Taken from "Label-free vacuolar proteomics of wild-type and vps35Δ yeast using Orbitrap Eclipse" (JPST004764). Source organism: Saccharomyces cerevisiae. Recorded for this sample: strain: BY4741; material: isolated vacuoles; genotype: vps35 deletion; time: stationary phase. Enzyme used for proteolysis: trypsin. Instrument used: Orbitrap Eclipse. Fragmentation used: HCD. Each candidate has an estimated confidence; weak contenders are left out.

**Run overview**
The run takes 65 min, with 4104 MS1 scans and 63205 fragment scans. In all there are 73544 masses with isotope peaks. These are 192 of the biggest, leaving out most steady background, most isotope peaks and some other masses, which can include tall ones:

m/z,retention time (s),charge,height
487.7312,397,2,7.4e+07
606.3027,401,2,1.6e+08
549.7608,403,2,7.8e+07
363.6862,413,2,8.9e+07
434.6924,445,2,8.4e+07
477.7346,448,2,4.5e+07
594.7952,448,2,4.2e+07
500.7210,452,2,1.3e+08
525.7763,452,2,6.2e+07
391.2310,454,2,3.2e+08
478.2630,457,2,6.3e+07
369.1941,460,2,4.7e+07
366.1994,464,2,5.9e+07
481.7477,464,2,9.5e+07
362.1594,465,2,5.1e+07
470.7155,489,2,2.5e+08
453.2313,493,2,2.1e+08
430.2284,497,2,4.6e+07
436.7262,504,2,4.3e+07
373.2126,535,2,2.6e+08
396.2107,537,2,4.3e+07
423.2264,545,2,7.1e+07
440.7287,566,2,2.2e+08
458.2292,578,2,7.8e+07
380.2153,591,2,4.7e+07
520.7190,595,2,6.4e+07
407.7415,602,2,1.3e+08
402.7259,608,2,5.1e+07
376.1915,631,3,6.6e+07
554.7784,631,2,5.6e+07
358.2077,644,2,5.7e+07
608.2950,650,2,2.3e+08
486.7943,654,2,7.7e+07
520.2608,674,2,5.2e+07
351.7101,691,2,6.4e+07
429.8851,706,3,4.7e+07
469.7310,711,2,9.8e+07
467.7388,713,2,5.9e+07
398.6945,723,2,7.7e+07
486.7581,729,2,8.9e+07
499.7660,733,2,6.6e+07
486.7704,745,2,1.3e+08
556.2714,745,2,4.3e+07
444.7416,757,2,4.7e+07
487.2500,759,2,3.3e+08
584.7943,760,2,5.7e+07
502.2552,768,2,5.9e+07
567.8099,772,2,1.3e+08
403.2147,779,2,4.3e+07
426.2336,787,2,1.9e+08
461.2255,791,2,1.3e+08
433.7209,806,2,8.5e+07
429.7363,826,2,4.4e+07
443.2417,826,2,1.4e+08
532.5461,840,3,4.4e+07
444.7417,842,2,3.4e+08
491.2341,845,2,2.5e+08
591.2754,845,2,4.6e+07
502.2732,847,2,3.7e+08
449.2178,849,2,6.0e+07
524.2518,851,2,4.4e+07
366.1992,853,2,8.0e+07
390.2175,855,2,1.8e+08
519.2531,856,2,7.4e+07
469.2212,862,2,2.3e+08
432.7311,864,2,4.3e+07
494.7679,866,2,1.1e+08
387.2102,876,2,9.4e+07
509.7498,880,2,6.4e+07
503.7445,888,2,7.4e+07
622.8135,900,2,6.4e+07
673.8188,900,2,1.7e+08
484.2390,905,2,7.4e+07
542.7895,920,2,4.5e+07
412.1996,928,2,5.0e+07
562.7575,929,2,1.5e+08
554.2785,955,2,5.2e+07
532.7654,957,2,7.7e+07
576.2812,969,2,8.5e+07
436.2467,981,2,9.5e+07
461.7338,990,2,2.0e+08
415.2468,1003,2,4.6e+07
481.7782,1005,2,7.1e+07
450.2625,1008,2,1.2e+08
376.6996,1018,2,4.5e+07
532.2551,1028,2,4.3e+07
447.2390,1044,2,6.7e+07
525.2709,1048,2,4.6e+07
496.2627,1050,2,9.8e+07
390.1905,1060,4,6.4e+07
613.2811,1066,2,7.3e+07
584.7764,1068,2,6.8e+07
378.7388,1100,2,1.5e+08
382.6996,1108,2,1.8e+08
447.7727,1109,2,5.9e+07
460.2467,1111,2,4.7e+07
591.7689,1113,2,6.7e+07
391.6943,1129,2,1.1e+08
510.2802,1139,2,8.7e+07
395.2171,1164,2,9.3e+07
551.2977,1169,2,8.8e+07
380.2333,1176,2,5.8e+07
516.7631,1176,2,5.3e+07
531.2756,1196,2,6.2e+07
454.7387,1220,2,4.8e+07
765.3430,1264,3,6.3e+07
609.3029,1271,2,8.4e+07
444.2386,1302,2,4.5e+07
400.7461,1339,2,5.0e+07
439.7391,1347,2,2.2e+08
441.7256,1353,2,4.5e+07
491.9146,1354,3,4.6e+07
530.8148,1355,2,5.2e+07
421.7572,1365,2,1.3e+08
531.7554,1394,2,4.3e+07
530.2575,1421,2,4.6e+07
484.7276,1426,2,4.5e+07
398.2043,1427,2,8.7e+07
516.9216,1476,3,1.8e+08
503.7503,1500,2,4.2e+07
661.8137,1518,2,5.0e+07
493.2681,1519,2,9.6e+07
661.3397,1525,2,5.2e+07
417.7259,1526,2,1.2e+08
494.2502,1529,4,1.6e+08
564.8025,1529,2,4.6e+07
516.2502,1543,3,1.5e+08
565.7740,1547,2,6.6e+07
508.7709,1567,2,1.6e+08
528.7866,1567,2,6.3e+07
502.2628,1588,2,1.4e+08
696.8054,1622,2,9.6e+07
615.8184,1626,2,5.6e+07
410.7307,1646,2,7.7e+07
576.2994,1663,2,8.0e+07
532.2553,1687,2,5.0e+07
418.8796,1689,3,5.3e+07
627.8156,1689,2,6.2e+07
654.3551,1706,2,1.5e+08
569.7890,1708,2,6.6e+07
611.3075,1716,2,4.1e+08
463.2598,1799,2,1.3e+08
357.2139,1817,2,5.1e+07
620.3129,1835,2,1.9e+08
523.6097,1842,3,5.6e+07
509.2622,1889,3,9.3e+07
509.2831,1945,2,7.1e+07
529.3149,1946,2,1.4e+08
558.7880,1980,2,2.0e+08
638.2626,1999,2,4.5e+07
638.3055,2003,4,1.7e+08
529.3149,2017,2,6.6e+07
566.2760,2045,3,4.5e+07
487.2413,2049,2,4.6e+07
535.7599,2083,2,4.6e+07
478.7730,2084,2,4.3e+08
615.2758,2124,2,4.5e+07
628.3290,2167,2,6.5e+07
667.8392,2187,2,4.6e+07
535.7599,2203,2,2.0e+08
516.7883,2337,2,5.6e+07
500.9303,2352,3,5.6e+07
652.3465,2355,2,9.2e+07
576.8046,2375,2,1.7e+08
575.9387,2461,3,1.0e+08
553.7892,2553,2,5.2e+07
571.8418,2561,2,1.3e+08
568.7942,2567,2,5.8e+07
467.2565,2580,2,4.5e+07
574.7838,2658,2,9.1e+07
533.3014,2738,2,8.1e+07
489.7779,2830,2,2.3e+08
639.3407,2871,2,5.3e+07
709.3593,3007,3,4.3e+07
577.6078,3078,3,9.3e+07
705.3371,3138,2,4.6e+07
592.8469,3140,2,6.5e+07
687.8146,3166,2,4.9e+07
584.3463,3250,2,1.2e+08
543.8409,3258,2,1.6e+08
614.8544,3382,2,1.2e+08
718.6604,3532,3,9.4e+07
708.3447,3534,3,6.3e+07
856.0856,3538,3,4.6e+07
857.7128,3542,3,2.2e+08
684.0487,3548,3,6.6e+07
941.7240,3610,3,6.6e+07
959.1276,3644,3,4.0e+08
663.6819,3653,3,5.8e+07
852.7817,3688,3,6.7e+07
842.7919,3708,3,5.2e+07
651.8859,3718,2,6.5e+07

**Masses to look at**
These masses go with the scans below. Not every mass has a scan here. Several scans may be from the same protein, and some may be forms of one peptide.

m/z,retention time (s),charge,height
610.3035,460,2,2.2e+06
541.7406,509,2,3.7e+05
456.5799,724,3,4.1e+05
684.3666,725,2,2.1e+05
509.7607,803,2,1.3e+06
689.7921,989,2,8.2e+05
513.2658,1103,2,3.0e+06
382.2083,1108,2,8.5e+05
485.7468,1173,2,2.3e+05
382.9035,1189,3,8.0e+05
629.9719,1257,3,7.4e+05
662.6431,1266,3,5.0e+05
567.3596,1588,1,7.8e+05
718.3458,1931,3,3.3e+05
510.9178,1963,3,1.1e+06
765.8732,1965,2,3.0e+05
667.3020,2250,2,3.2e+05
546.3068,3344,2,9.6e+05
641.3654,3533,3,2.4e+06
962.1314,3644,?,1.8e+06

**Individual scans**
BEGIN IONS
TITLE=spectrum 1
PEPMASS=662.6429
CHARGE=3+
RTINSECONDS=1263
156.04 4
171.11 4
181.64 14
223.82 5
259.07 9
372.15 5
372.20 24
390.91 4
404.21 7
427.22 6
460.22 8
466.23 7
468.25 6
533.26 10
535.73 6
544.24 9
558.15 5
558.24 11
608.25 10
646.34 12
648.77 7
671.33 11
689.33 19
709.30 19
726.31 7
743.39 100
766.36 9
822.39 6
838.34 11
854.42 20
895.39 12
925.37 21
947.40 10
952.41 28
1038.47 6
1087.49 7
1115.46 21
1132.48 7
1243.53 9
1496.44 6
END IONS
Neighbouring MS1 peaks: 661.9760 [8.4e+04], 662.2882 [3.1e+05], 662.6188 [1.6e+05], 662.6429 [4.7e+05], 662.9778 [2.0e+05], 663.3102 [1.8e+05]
Shortlist:
- GISDHQQEGYQPLEQEK [confident, 99%]
Source protein: Suppressor of mar1-1 protein (SUM1, P46676)
Ion assignments: 171.11 is b2; 372.20 is y6++; 404.21 is y3; 427.22 is y7-H2O++; 468.25 is QPLE internal; 533.26 is y4; 558.24 is b10++; 646.34 is y5; 743.39 is y6; 766.36 is b7; 854.42 is y7-NH3; 895.39 is b8; 952.41 is b9; 1115.46 is b10; 1243.53 is b11

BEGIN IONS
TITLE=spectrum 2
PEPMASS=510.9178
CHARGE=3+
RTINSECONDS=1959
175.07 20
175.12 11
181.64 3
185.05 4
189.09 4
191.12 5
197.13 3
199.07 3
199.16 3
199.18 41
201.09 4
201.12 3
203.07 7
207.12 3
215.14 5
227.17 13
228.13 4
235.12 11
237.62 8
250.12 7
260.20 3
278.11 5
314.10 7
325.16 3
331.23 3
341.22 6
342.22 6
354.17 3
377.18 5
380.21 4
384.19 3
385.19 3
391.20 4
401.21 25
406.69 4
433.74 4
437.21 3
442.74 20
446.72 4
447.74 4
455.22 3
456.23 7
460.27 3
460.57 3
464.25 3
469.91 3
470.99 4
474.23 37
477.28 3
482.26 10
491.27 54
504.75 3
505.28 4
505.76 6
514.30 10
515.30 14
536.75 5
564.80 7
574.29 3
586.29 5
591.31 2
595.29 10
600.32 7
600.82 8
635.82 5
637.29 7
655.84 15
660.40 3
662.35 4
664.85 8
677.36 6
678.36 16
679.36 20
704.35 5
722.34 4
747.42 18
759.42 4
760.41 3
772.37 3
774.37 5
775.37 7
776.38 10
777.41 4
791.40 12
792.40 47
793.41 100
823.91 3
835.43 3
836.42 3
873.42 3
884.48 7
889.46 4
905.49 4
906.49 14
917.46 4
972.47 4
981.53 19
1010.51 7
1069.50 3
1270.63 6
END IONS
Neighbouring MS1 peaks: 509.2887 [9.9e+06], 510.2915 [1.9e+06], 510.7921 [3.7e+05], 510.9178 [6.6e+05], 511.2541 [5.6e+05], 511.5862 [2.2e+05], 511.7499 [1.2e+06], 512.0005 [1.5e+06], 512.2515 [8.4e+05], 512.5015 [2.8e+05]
Shortlist:
- DSEAFPHSSIEALK [confident, 99%]
Source protein: Suppressor of mar1-1 protein (SUM1, P46676)
Ion assignments: 175.07 is a2; 185.05 is b2-H2O; 203.07 is b2; 260.20 is y2; 314.10 is b3-H2O; 331.23 is y3; 433.74 is y8-H2O++; 442.74 is y8++; 460.27 is y4; 482.26 is y9-H2O++; 491.27 is y9++; 564.80 is y10++; 591.31 is y11-H2O++; 600.32 is y11++; 600.82 is y11++ 13C; 655.84 is y12-H2O++; 660.40 is y6; 664.85 is y12++; 747.42 is y7; 884.48 is y8; 981.53 is y9
Further peaks fit a co-eluting peptide: YPHFQVHYVVHYPSDR (4+, m/z 511.75): 175.12 is y1; 377.18 is y3; 474.23 is y4; 637.29 is y5; 873.42 is y7; 1270.63 is b10

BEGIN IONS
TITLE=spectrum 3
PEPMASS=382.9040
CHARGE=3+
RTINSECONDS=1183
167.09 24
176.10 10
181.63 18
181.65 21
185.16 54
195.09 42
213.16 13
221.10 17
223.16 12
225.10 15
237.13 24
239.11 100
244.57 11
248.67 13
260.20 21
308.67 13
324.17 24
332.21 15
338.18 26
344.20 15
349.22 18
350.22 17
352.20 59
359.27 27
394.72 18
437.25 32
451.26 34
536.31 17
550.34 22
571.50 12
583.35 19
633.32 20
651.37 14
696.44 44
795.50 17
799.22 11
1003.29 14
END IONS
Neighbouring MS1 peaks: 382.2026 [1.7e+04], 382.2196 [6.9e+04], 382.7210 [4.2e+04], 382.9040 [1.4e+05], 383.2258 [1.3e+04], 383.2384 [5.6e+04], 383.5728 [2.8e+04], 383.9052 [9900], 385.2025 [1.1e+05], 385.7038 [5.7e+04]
Shortlist:
- THIVLSHVLK [confident, 99%]
Source protein: FACT complex subunit POB3 (POB3, Q04636)
Ion assignments: 185.16 is IV-CO internal; 213.16 is IV internal; 221.10 is b2-H2O; 225.10 is SH internal; 237.13 is HV internal; 239.11 is b2; 248.67 is y4++; 260.20 is y2; 338.18 is LSH internal; 349.22 is y9+++; 350.22 is HIV internal; 352.20 is b3; 359.27 is y3; 394.72 is b7++; 437.25 is VLSH internal; 451.26 is b4; 583.35 is y5; 696.44 is y6; 795.50 is y7

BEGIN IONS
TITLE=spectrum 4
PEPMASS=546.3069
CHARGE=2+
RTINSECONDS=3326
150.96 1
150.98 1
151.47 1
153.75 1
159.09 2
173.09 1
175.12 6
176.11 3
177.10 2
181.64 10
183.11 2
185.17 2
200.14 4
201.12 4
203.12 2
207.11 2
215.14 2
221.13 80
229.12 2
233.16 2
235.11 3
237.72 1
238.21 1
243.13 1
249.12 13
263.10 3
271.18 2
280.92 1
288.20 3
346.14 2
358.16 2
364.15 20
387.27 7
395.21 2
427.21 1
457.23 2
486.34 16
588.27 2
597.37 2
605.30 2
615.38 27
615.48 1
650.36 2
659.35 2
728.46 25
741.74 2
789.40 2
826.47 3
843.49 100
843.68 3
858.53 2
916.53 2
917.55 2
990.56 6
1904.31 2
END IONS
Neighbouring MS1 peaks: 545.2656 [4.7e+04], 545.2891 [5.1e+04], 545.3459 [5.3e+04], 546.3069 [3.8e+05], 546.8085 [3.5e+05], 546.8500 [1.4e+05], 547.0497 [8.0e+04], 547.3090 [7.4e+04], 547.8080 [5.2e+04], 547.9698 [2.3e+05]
Shortlist:
- TFDLEVVLR [confident, 99%]
Source protein: FACT complex subunit POB3 (POB3, Q04636)
Ion assignments: 175.12 is y1; 201.12 is DL-CO internal; 215.14 is LE-CO internal; 221.13 is a2; 229.12 is DL internal; 235.11 is FD-CO internal; 243.13 is LE internal; 249.12 is b2; 263.10 is FD internal; 271.18 is y2-NH3; 288.20 is y2; 346.14 is b3-H2O; 358.16 is DLE internal; 364.15 is b3; 387.27 is y3; 457.23 is DLEV internal; 486.34 is y4; 588.27 is b5-H2O; 597.37 is y5-H2O; 615.38 is y5; 728.46 is y6; 843.49 is y7; 990.56 is y8

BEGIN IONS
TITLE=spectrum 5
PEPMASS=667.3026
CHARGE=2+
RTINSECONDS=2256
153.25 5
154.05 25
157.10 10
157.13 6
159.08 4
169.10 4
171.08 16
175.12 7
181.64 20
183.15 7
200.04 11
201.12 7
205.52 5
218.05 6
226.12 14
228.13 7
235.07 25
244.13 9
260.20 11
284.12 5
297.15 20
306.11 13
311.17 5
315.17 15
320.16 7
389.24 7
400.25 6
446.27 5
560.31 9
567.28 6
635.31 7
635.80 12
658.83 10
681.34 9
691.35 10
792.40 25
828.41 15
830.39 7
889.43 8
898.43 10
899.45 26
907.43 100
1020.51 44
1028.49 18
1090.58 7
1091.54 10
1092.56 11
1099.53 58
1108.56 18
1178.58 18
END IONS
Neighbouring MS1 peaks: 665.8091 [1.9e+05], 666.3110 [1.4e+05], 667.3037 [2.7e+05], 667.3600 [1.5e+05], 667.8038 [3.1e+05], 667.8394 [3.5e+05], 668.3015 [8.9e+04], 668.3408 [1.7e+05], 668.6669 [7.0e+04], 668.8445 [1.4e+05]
Shortlist:
- SM[Oxidation]AEAFYEELK [confident, 99%]
Source protein: FACT complex subunit POB3 (POB3, Q04636)
Ion assignments: 171.08 is b2-CH4SO; 235.07 is b2; 260.20 is y2; 306.11 is b3; 389.24 is y3; 681.34 is y5; 828.41 is y6; 899.45 is y7; 1028.49 is y8; 1099.53 is y9

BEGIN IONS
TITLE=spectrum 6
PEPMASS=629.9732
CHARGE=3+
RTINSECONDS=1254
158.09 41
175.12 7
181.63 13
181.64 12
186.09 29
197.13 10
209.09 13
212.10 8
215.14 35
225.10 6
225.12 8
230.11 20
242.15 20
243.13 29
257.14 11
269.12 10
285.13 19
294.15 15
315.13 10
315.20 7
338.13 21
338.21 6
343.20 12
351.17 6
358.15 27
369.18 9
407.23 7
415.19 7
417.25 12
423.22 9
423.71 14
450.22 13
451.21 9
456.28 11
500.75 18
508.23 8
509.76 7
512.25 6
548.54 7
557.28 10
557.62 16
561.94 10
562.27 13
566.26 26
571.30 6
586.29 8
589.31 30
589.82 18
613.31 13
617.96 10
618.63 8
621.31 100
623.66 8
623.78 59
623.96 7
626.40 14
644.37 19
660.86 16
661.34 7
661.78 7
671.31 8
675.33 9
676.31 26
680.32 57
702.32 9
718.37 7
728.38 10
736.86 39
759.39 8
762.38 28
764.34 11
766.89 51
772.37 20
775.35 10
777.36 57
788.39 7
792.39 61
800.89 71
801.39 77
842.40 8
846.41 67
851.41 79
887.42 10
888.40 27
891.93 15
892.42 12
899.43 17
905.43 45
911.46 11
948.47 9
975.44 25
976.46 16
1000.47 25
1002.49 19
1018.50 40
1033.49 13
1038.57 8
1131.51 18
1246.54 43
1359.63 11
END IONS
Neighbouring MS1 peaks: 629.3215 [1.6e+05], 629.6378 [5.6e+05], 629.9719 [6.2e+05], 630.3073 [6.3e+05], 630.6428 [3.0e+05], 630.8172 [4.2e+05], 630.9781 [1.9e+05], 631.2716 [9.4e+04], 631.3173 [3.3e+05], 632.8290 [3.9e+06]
Shortlist: not identified

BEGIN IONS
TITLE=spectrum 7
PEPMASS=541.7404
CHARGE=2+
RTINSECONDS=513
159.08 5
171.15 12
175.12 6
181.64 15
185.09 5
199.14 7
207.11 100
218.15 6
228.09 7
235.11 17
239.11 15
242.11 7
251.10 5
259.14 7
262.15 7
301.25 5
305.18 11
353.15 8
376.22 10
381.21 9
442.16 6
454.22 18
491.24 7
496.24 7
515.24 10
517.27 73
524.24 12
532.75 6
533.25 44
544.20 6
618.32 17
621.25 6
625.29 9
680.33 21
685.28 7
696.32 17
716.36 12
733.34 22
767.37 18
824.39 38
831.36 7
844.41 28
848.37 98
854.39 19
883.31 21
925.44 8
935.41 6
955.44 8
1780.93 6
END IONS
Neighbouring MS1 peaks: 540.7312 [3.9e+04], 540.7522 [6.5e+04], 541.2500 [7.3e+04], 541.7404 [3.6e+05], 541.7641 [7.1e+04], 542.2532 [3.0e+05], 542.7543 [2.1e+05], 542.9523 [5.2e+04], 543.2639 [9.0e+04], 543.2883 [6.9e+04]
Shortlist:
- SFDDNQASAK [confident, 99%]
Source protein: 25S rRNA (cytosine(2870)-C(5))-methyltransferase (NOP2, P40991)
Ion assignments: 207.11 is a2; 218.15 is y2; 235.11 is b2; 305.18 is y3; 376.22 is y4; 618.32 is y6; 733.34 is y7; 848.37 is y8

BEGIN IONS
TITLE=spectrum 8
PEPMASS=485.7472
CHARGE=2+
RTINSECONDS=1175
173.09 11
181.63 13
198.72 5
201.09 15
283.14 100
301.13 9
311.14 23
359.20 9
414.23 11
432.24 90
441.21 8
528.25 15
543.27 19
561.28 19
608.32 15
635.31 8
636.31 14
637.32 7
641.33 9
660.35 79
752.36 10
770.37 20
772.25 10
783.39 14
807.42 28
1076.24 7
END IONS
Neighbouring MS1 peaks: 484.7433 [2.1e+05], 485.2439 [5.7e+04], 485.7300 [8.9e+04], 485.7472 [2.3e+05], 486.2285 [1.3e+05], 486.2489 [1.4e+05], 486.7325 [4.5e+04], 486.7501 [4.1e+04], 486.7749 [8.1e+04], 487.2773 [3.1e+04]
Shortlist:
- YFVEPSTK [confident, 99%]
Source protein: Suppressor of mar1-1 protein (SUM1, P46676)
Ion assignments: 283.14 is a2; 311.14 is b2; 414.23 is y4-H2O; 432.24 is y4; 543.27 is y5-H2O; 561.28 is y5; 636.31 is b5; 660.35 is y6; 807.42 is y7

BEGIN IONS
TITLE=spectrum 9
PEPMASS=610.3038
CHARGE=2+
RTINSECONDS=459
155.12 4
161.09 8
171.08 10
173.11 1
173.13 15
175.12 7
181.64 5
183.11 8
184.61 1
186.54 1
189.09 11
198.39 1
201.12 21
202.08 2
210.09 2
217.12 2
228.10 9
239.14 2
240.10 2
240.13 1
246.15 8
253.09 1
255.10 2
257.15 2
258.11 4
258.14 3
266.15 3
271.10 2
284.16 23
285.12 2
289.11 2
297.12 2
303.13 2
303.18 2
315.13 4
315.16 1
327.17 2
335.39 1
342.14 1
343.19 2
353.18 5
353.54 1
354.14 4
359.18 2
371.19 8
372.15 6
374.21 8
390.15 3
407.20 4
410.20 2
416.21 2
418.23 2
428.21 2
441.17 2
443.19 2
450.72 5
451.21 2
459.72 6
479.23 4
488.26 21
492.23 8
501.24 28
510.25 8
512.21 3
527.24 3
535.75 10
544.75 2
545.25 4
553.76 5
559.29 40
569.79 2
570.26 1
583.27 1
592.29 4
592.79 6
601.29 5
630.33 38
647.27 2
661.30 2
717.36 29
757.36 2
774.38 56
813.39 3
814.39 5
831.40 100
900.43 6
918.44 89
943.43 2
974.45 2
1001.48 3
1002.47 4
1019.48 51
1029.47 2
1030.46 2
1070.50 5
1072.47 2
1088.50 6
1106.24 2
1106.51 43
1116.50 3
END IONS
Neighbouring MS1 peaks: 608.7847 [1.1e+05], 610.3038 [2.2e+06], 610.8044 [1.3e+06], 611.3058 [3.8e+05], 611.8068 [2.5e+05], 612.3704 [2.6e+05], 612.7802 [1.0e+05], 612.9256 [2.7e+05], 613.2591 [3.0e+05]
Shortlist:
- ISTSGGSAANQAR [confident, 99%]
Source protein: FACT complex subunit POB3 (POB3, Q04636)
Ion assignments: 161.09 is ST-CO internal; 171.08 is ST-H2O internal; 173.13 is a2; 175.12 is y1; 183.11 is b2-H2O; 189.09 is ST internal; 201.12 is b2; 202.08 is SGG internal; 246.15 is y2; 284.16 is b3-H2O; 289.11 is SGGS internal; 303.13 is TSGG internal; 359.18 is y7++; 371.19 is b4-H2O; 374.21 is y3; 407.20 is y9-H2O++; 416.21 is y9++; 428.21 is b5-H2O; 450.72 is y10-H2O++; 459.72 is y10++; 488.26 is y4; 501.24 is y11-H2O++; 510.25 is y11++; 544.75 is y12-H2O++; 545.25 is y12-NH3++; 553.76 is y12++; 559.29 is y5; 630.33 is y6; 717.36 is y7; 757.36 is y8-NH3; 774.38 is y8; 813.39 is y9-H2O; 831.40 is y9; 900.43 is y10-H2O; 918.44 is y10; 974.45 is b11; 1001.48 is y11-H2O; 1002.47 is y11-H2O 13C; 1019.48 is y11; 1088.50 is y12-H2O; 1106.51 is y12

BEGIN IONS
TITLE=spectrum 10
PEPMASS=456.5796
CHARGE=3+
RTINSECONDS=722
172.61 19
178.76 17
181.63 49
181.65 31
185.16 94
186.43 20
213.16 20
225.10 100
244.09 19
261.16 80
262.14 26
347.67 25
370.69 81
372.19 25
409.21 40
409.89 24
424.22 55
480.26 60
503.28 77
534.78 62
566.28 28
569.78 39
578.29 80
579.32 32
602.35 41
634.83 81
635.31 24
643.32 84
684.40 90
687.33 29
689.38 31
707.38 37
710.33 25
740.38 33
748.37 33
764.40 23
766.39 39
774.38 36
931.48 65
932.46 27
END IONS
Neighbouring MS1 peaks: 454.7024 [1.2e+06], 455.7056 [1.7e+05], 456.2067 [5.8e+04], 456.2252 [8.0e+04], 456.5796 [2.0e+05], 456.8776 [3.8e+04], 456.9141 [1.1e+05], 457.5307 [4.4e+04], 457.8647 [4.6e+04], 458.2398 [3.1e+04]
Shortlist:
- VLSHNQSVLENK [confident, 99%]
Source protein: Suppressor of mar1-1 protein (SUM1, P46676)
Ion assignments: 185.16 is a2; 213.16 is b2; 225.10 is SH internal; 261.16 is y2; 372.19 is y3-H2O; 424.22 is b8-H2O++; 503.28 is y4; 534.78 is y9++; 569.78 is y10-NH3++; 578.29 is y10++; 602.35 is y5; 634.83 is y11++; 689.38 is y6; 748.37 is b7-H2O; 766.39 is b7; 931.48 is y8

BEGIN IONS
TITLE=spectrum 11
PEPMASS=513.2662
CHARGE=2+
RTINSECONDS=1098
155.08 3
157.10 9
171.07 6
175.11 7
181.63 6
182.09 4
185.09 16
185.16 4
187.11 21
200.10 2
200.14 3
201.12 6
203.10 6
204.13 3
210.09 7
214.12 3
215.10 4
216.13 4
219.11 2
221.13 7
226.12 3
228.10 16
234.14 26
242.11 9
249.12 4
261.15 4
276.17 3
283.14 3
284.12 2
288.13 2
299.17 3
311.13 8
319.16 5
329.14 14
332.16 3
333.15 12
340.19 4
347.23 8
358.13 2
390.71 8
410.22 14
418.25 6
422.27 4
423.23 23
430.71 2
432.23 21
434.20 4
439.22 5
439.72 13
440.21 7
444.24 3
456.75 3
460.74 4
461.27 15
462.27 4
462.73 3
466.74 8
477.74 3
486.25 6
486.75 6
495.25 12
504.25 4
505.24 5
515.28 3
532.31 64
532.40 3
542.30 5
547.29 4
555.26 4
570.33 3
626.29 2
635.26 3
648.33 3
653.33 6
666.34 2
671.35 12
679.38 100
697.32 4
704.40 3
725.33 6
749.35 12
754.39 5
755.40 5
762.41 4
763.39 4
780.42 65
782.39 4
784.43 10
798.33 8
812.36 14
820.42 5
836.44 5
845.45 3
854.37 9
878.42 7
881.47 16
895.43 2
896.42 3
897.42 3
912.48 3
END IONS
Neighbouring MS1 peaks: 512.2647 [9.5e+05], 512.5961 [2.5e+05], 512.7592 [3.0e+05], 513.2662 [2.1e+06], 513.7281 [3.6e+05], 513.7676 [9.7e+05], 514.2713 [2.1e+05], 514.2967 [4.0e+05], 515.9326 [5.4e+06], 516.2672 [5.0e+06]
Shortlist:
- GSTTFANISK [confident, 99%]
Source protein: FACT complex subunit POB3 (POB3, Q04636)
Ion assignments: 175.11 is TT-CO internal; 185.09 is TT-H2O internal; 201.12 is IS internal; 203.10 is TT internal; 216.13 is y2-H2O; 219.11 is FA internal; 221.13 is TF-CO internal; 228.10 is b3-H2O; 234.14 is y2; 249.12 is TF internal; 299.17 is ANI internal; 329.14 is b4-H2O; 333.15 is FAN internal; 340.19 is y6++; 347.23 is y3; 390.71 is y7++; 432.23 is y8-H2O++; 434.20 is TFAN internal; 444.24 is y4-NH3; 461.27 is y4; 504.25 is precursor-H2O++; 515.28 is y5-NH3; 532.31 is y5; 679.38 is y6; 762.41 is y7-H2O; 763.39 is y7-NH3; 780.42 is y7; 881.47 is y8

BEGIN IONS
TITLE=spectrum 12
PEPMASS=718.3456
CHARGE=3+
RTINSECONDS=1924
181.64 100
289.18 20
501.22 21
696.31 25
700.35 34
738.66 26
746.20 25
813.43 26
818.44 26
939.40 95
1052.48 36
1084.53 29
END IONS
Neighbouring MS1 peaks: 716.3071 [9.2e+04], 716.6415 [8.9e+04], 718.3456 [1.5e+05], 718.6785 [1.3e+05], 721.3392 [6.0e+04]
Shortlist:
- AKEEELINSSINEEDYAAK [fairly confident, 90%]
Source protein: Suppressor of mar1-1 protein (SUM1, P46676)
Ion assignments: 289.18 is y3; 696.31 is y6; 700.35 is b6; 813.43 is b7; 939.40 is y8; 1052.48 is y9; 1084.53 is b10-NH3

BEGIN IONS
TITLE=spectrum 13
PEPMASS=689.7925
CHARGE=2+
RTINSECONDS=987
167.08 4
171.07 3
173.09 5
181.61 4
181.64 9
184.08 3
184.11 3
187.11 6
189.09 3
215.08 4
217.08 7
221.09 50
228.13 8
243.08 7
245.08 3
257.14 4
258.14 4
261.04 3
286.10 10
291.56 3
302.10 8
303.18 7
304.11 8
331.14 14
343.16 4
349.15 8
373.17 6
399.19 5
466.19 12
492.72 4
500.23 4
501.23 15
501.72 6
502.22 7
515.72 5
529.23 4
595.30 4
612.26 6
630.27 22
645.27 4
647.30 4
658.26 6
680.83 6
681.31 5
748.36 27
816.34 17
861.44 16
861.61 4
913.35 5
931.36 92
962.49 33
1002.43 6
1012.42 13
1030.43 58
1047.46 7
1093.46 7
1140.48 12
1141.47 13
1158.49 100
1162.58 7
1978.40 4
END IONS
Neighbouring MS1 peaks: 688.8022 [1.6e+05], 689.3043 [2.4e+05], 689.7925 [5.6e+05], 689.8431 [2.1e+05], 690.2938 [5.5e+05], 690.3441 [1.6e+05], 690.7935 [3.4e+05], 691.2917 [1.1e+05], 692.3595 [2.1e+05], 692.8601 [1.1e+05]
Shortlist:
- KEDGAEGEDVQMA [confident, 99%]
Source protein: FACT complex subunit POB3 (POB3, Q04636)
Ion assignments: 217.08 is ED-CO internal; 221.09 is y2; 228.13 is VQ internal; 245.08 is ED internal; 258.14 is b2; 302.10 is EDG internal; 331.14 is y3-H2O; 343.16 is DVQ internal; 349.15 is y3; 373.17 is b3; 466.19 is b9++; 501.23 is b5; 515.72 is b10++; 612.26 is b6-H2O; 630.27 is b6; 645.27 is b12++; 816.34 is b8; 913.35 is b9-H2O; 931.36 is b9; 1002.43 is a10; 1012.42 is b10-H2O; 1030.43 is b10; 1140.48 is b11-H2O; 1141.47 is b11-NH3; 1158.49 is b11

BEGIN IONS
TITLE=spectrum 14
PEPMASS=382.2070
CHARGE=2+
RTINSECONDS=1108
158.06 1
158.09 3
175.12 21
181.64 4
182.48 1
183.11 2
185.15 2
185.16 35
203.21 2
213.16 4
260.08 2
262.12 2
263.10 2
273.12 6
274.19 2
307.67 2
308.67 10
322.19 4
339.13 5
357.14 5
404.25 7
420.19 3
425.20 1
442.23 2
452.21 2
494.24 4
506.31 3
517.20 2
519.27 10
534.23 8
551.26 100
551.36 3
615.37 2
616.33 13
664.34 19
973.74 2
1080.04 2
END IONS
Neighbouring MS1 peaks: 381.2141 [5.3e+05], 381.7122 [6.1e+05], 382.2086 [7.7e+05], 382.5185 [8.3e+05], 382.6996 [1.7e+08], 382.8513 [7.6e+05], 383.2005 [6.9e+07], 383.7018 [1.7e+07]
Shortlist:
- VIGGFDR [confident, 99%]
Source protein: 25S rRNA (cytosine(2870)-C(5))-methyltransferase (NOP2, P40991)
Ion assignments: 158.09 is y1-NH3; 175.12 is y1; 185.16 is a2; 213.16 is b2; 262.12 is GGF internal; 263.10 is FD internal; 273.12 is y2-NH3; 420.19 is y3-NH3; 494.24 is y4; 534.23 is y5-NH3; 551.26 is y5; 664.34 is y6

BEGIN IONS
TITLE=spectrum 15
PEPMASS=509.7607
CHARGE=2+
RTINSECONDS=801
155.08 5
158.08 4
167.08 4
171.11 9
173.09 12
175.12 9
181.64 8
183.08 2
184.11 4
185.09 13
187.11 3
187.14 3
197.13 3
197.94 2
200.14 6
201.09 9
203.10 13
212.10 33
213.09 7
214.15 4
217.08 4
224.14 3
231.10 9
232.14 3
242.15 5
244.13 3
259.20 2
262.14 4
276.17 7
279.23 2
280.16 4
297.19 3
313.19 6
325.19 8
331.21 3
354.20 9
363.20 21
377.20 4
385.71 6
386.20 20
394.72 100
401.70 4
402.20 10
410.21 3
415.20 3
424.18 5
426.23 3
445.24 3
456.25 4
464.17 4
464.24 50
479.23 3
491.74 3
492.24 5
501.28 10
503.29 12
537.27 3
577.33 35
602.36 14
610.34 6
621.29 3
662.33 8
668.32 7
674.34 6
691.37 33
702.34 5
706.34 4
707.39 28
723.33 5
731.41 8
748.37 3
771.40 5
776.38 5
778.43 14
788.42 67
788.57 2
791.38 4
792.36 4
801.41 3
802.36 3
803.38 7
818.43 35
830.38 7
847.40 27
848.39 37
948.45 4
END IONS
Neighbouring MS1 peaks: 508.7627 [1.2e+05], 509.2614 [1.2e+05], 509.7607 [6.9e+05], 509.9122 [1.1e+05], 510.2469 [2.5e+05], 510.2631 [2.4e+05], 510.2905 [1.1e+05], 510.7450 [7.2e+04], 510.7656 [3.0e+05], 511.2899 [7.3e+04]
Shortlist:
- ETPNLTSTR [confident, 99%]
Source protein: 25S rRNA (cytosine(2870)-C(5))-methyltransferase (NOP2, P40991)
Ion assignments: 175.12 is y1; 184.11 is PN-CO internal; 203.10 is a2; 212.10 is PN internal; 213.09 is b2-H2O; 231.10 is b2; 276.17 is y2; 280.16 is y5-H2O++; 325.19 is PNL internal; 363.20 is y3; 385.71 is y7-H2O++; 386.20 is y7-NH3++; 394.72 is y7++; 424.18 is b4-H2O; 445.24 is y8++; 464.24 is y4; 577.33 is y5; 674.34 is y6-NH3; 691.37 is y6; 771.40 is y7-NH3; 788.42 is y7

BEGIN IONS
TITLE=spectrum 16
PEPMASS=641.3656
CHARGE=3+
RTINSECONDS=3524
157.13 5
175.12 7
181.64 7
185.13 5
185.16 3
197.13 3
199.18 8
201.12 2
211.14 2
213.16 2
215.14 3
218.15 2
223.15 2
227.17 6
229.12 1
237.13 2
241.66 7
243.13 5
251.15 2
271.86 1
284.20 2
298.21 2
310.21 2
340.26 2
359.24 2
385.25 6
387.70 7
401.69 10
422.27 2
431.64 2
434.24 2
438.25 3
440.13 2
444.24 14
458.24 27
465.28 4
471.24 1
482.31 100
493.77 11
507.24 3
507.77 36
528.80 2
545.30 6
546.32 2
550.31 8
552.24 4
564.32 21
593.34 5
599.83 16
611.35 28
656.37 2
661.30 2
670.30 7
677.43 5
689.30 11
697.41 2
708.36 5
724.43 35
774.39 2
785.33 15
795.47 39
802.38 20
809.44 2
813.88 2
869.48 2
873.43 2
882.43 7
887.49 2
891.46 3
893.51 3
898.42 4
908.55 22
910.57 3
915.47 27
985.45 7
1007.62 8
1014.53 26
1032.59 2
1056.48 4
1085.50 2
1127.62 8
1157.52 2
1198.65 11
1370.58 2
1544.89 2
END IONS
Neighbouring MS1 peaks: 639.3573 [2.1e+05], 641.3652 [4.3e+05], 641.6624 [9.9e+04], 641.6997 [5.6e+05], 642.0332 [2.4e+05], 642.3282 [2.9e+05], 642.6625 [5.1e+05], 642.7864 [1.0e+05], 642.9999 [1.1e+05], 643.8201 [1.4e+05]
Shortlist:
- ADDIHHLLVLAIEPPLR [confident, 99%]
Source protein: FACT complex subunit POB3 (POB3, Q04636)
Ion assignments: 157.13 is LA-CO internal; 175.12 is y1; 185.13 is LA internal; 185.16 is LV-CO internal; 201.12 is DI-CO internal; 211.14 is PL internal; 213.16 is LV internal; 215.14 is IE-CO internal; 223.15 is IH-CO internal; 229.12 is DI internal; 241.66 is y4++; 243.13 is IE internal; 251.15 is IH internal; 284.20 is VLA internal; 298.21 is LAI internal; 385.25 is y3; 401.69 is b7++; 458.24 is b8++; 465.28 is y4-NH3; 482.31 is y4; 507.77 is b9++; 552.24 is b5; 564.32 is b10++; 593.34 is y5-H2O; 599.83 is b11++; 611.35 is y5; 656.37 is b12++; 661.30 is a6; 689.30 is b6; 724.43 is y6; 774.39 is a7; 795.47 is y7; 802.38 is b7; 908.55 is y8; 915.47 is b8; 1007.62 is y9; 1014.53 is b9; 1127.62 is b10; 1198.65 is b11
Further peaks fit a co-eluting peptide: IILLDEATASIDYSSDAK (3+, m/z 642.33): 218.15 is y2; 227.17 is b2; 340.26 is b3; 507.24 is y5; 670.30 is y6; 697.41 is b6; 785.33 is y7; 898.42 is y8; 985.45 is y9; 1056.48 is y10

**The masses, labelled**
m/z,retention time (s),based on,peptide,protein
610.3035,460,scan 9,ISTSGGSAANQAR,POB3
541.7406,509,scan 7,SFDDNQASAK,NOP2
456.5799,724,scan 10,VLSHNQSVLENK,SUM1
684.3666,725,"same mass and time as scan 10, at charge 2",VLSHNQSVLENK,SUM1
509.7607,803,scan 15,ETPNLTSTR,NOP2
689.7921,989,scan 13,KEDGAEGEDVQMA,POB3
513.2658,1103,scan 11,GSTTFANISK,POB3
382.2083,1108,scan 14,VIGGFDR,NOP2
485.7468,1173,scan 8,YFVEPSTK,SUM1
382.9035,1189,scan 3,THIVLSHVLK,POB3
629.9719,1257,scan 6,unlabelled,-
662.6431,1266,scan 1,GISDHQQEGYQPLEQEK,SUM1
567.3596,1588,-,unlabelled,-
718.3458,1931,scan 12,AKEEELINSSINEEDYAAK,SUM1
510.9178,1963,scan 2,DSEAFPHSSIEALK,SUM1
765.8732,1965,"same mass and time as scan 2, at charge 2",DSEAFPHSSIEALK,SUM1
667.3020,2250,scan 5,SM[Oxidation]AEAFYEELK,POB3
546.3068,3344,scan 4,TFDLEVVLR,POB3
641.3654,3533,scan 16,ADDIHHLLVLAIEPPLR,POB3
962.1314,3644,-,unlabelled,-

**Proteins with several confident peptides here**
- Scans 1, 2, 8, 10 and 12: 5 peptides of Suppressor of mar1-1 protein (SUM1, P46676). These scans cover residues 84-97, 134-145, 261-268, 626-642 and 850-868 of its 1062 residues.
- Scans 3, 4, 5, 9, 11, 13 and 16: 7 peptides of FACT complex subunit POB3 (POB3, Q04636). These scans cover residues 30-42, 202-214, 219-229, 291-307, 353-362, 434-442 and 446-455 of its 552 residues.
- Scans 7, 14 and 15: 3 peptides of 25S rRNA (cytosine(2870)-C(5))-methyltransferase (NOP2, P40991). These scans cover residues 193-201, 411-417 and 553-562 of its 618 residues.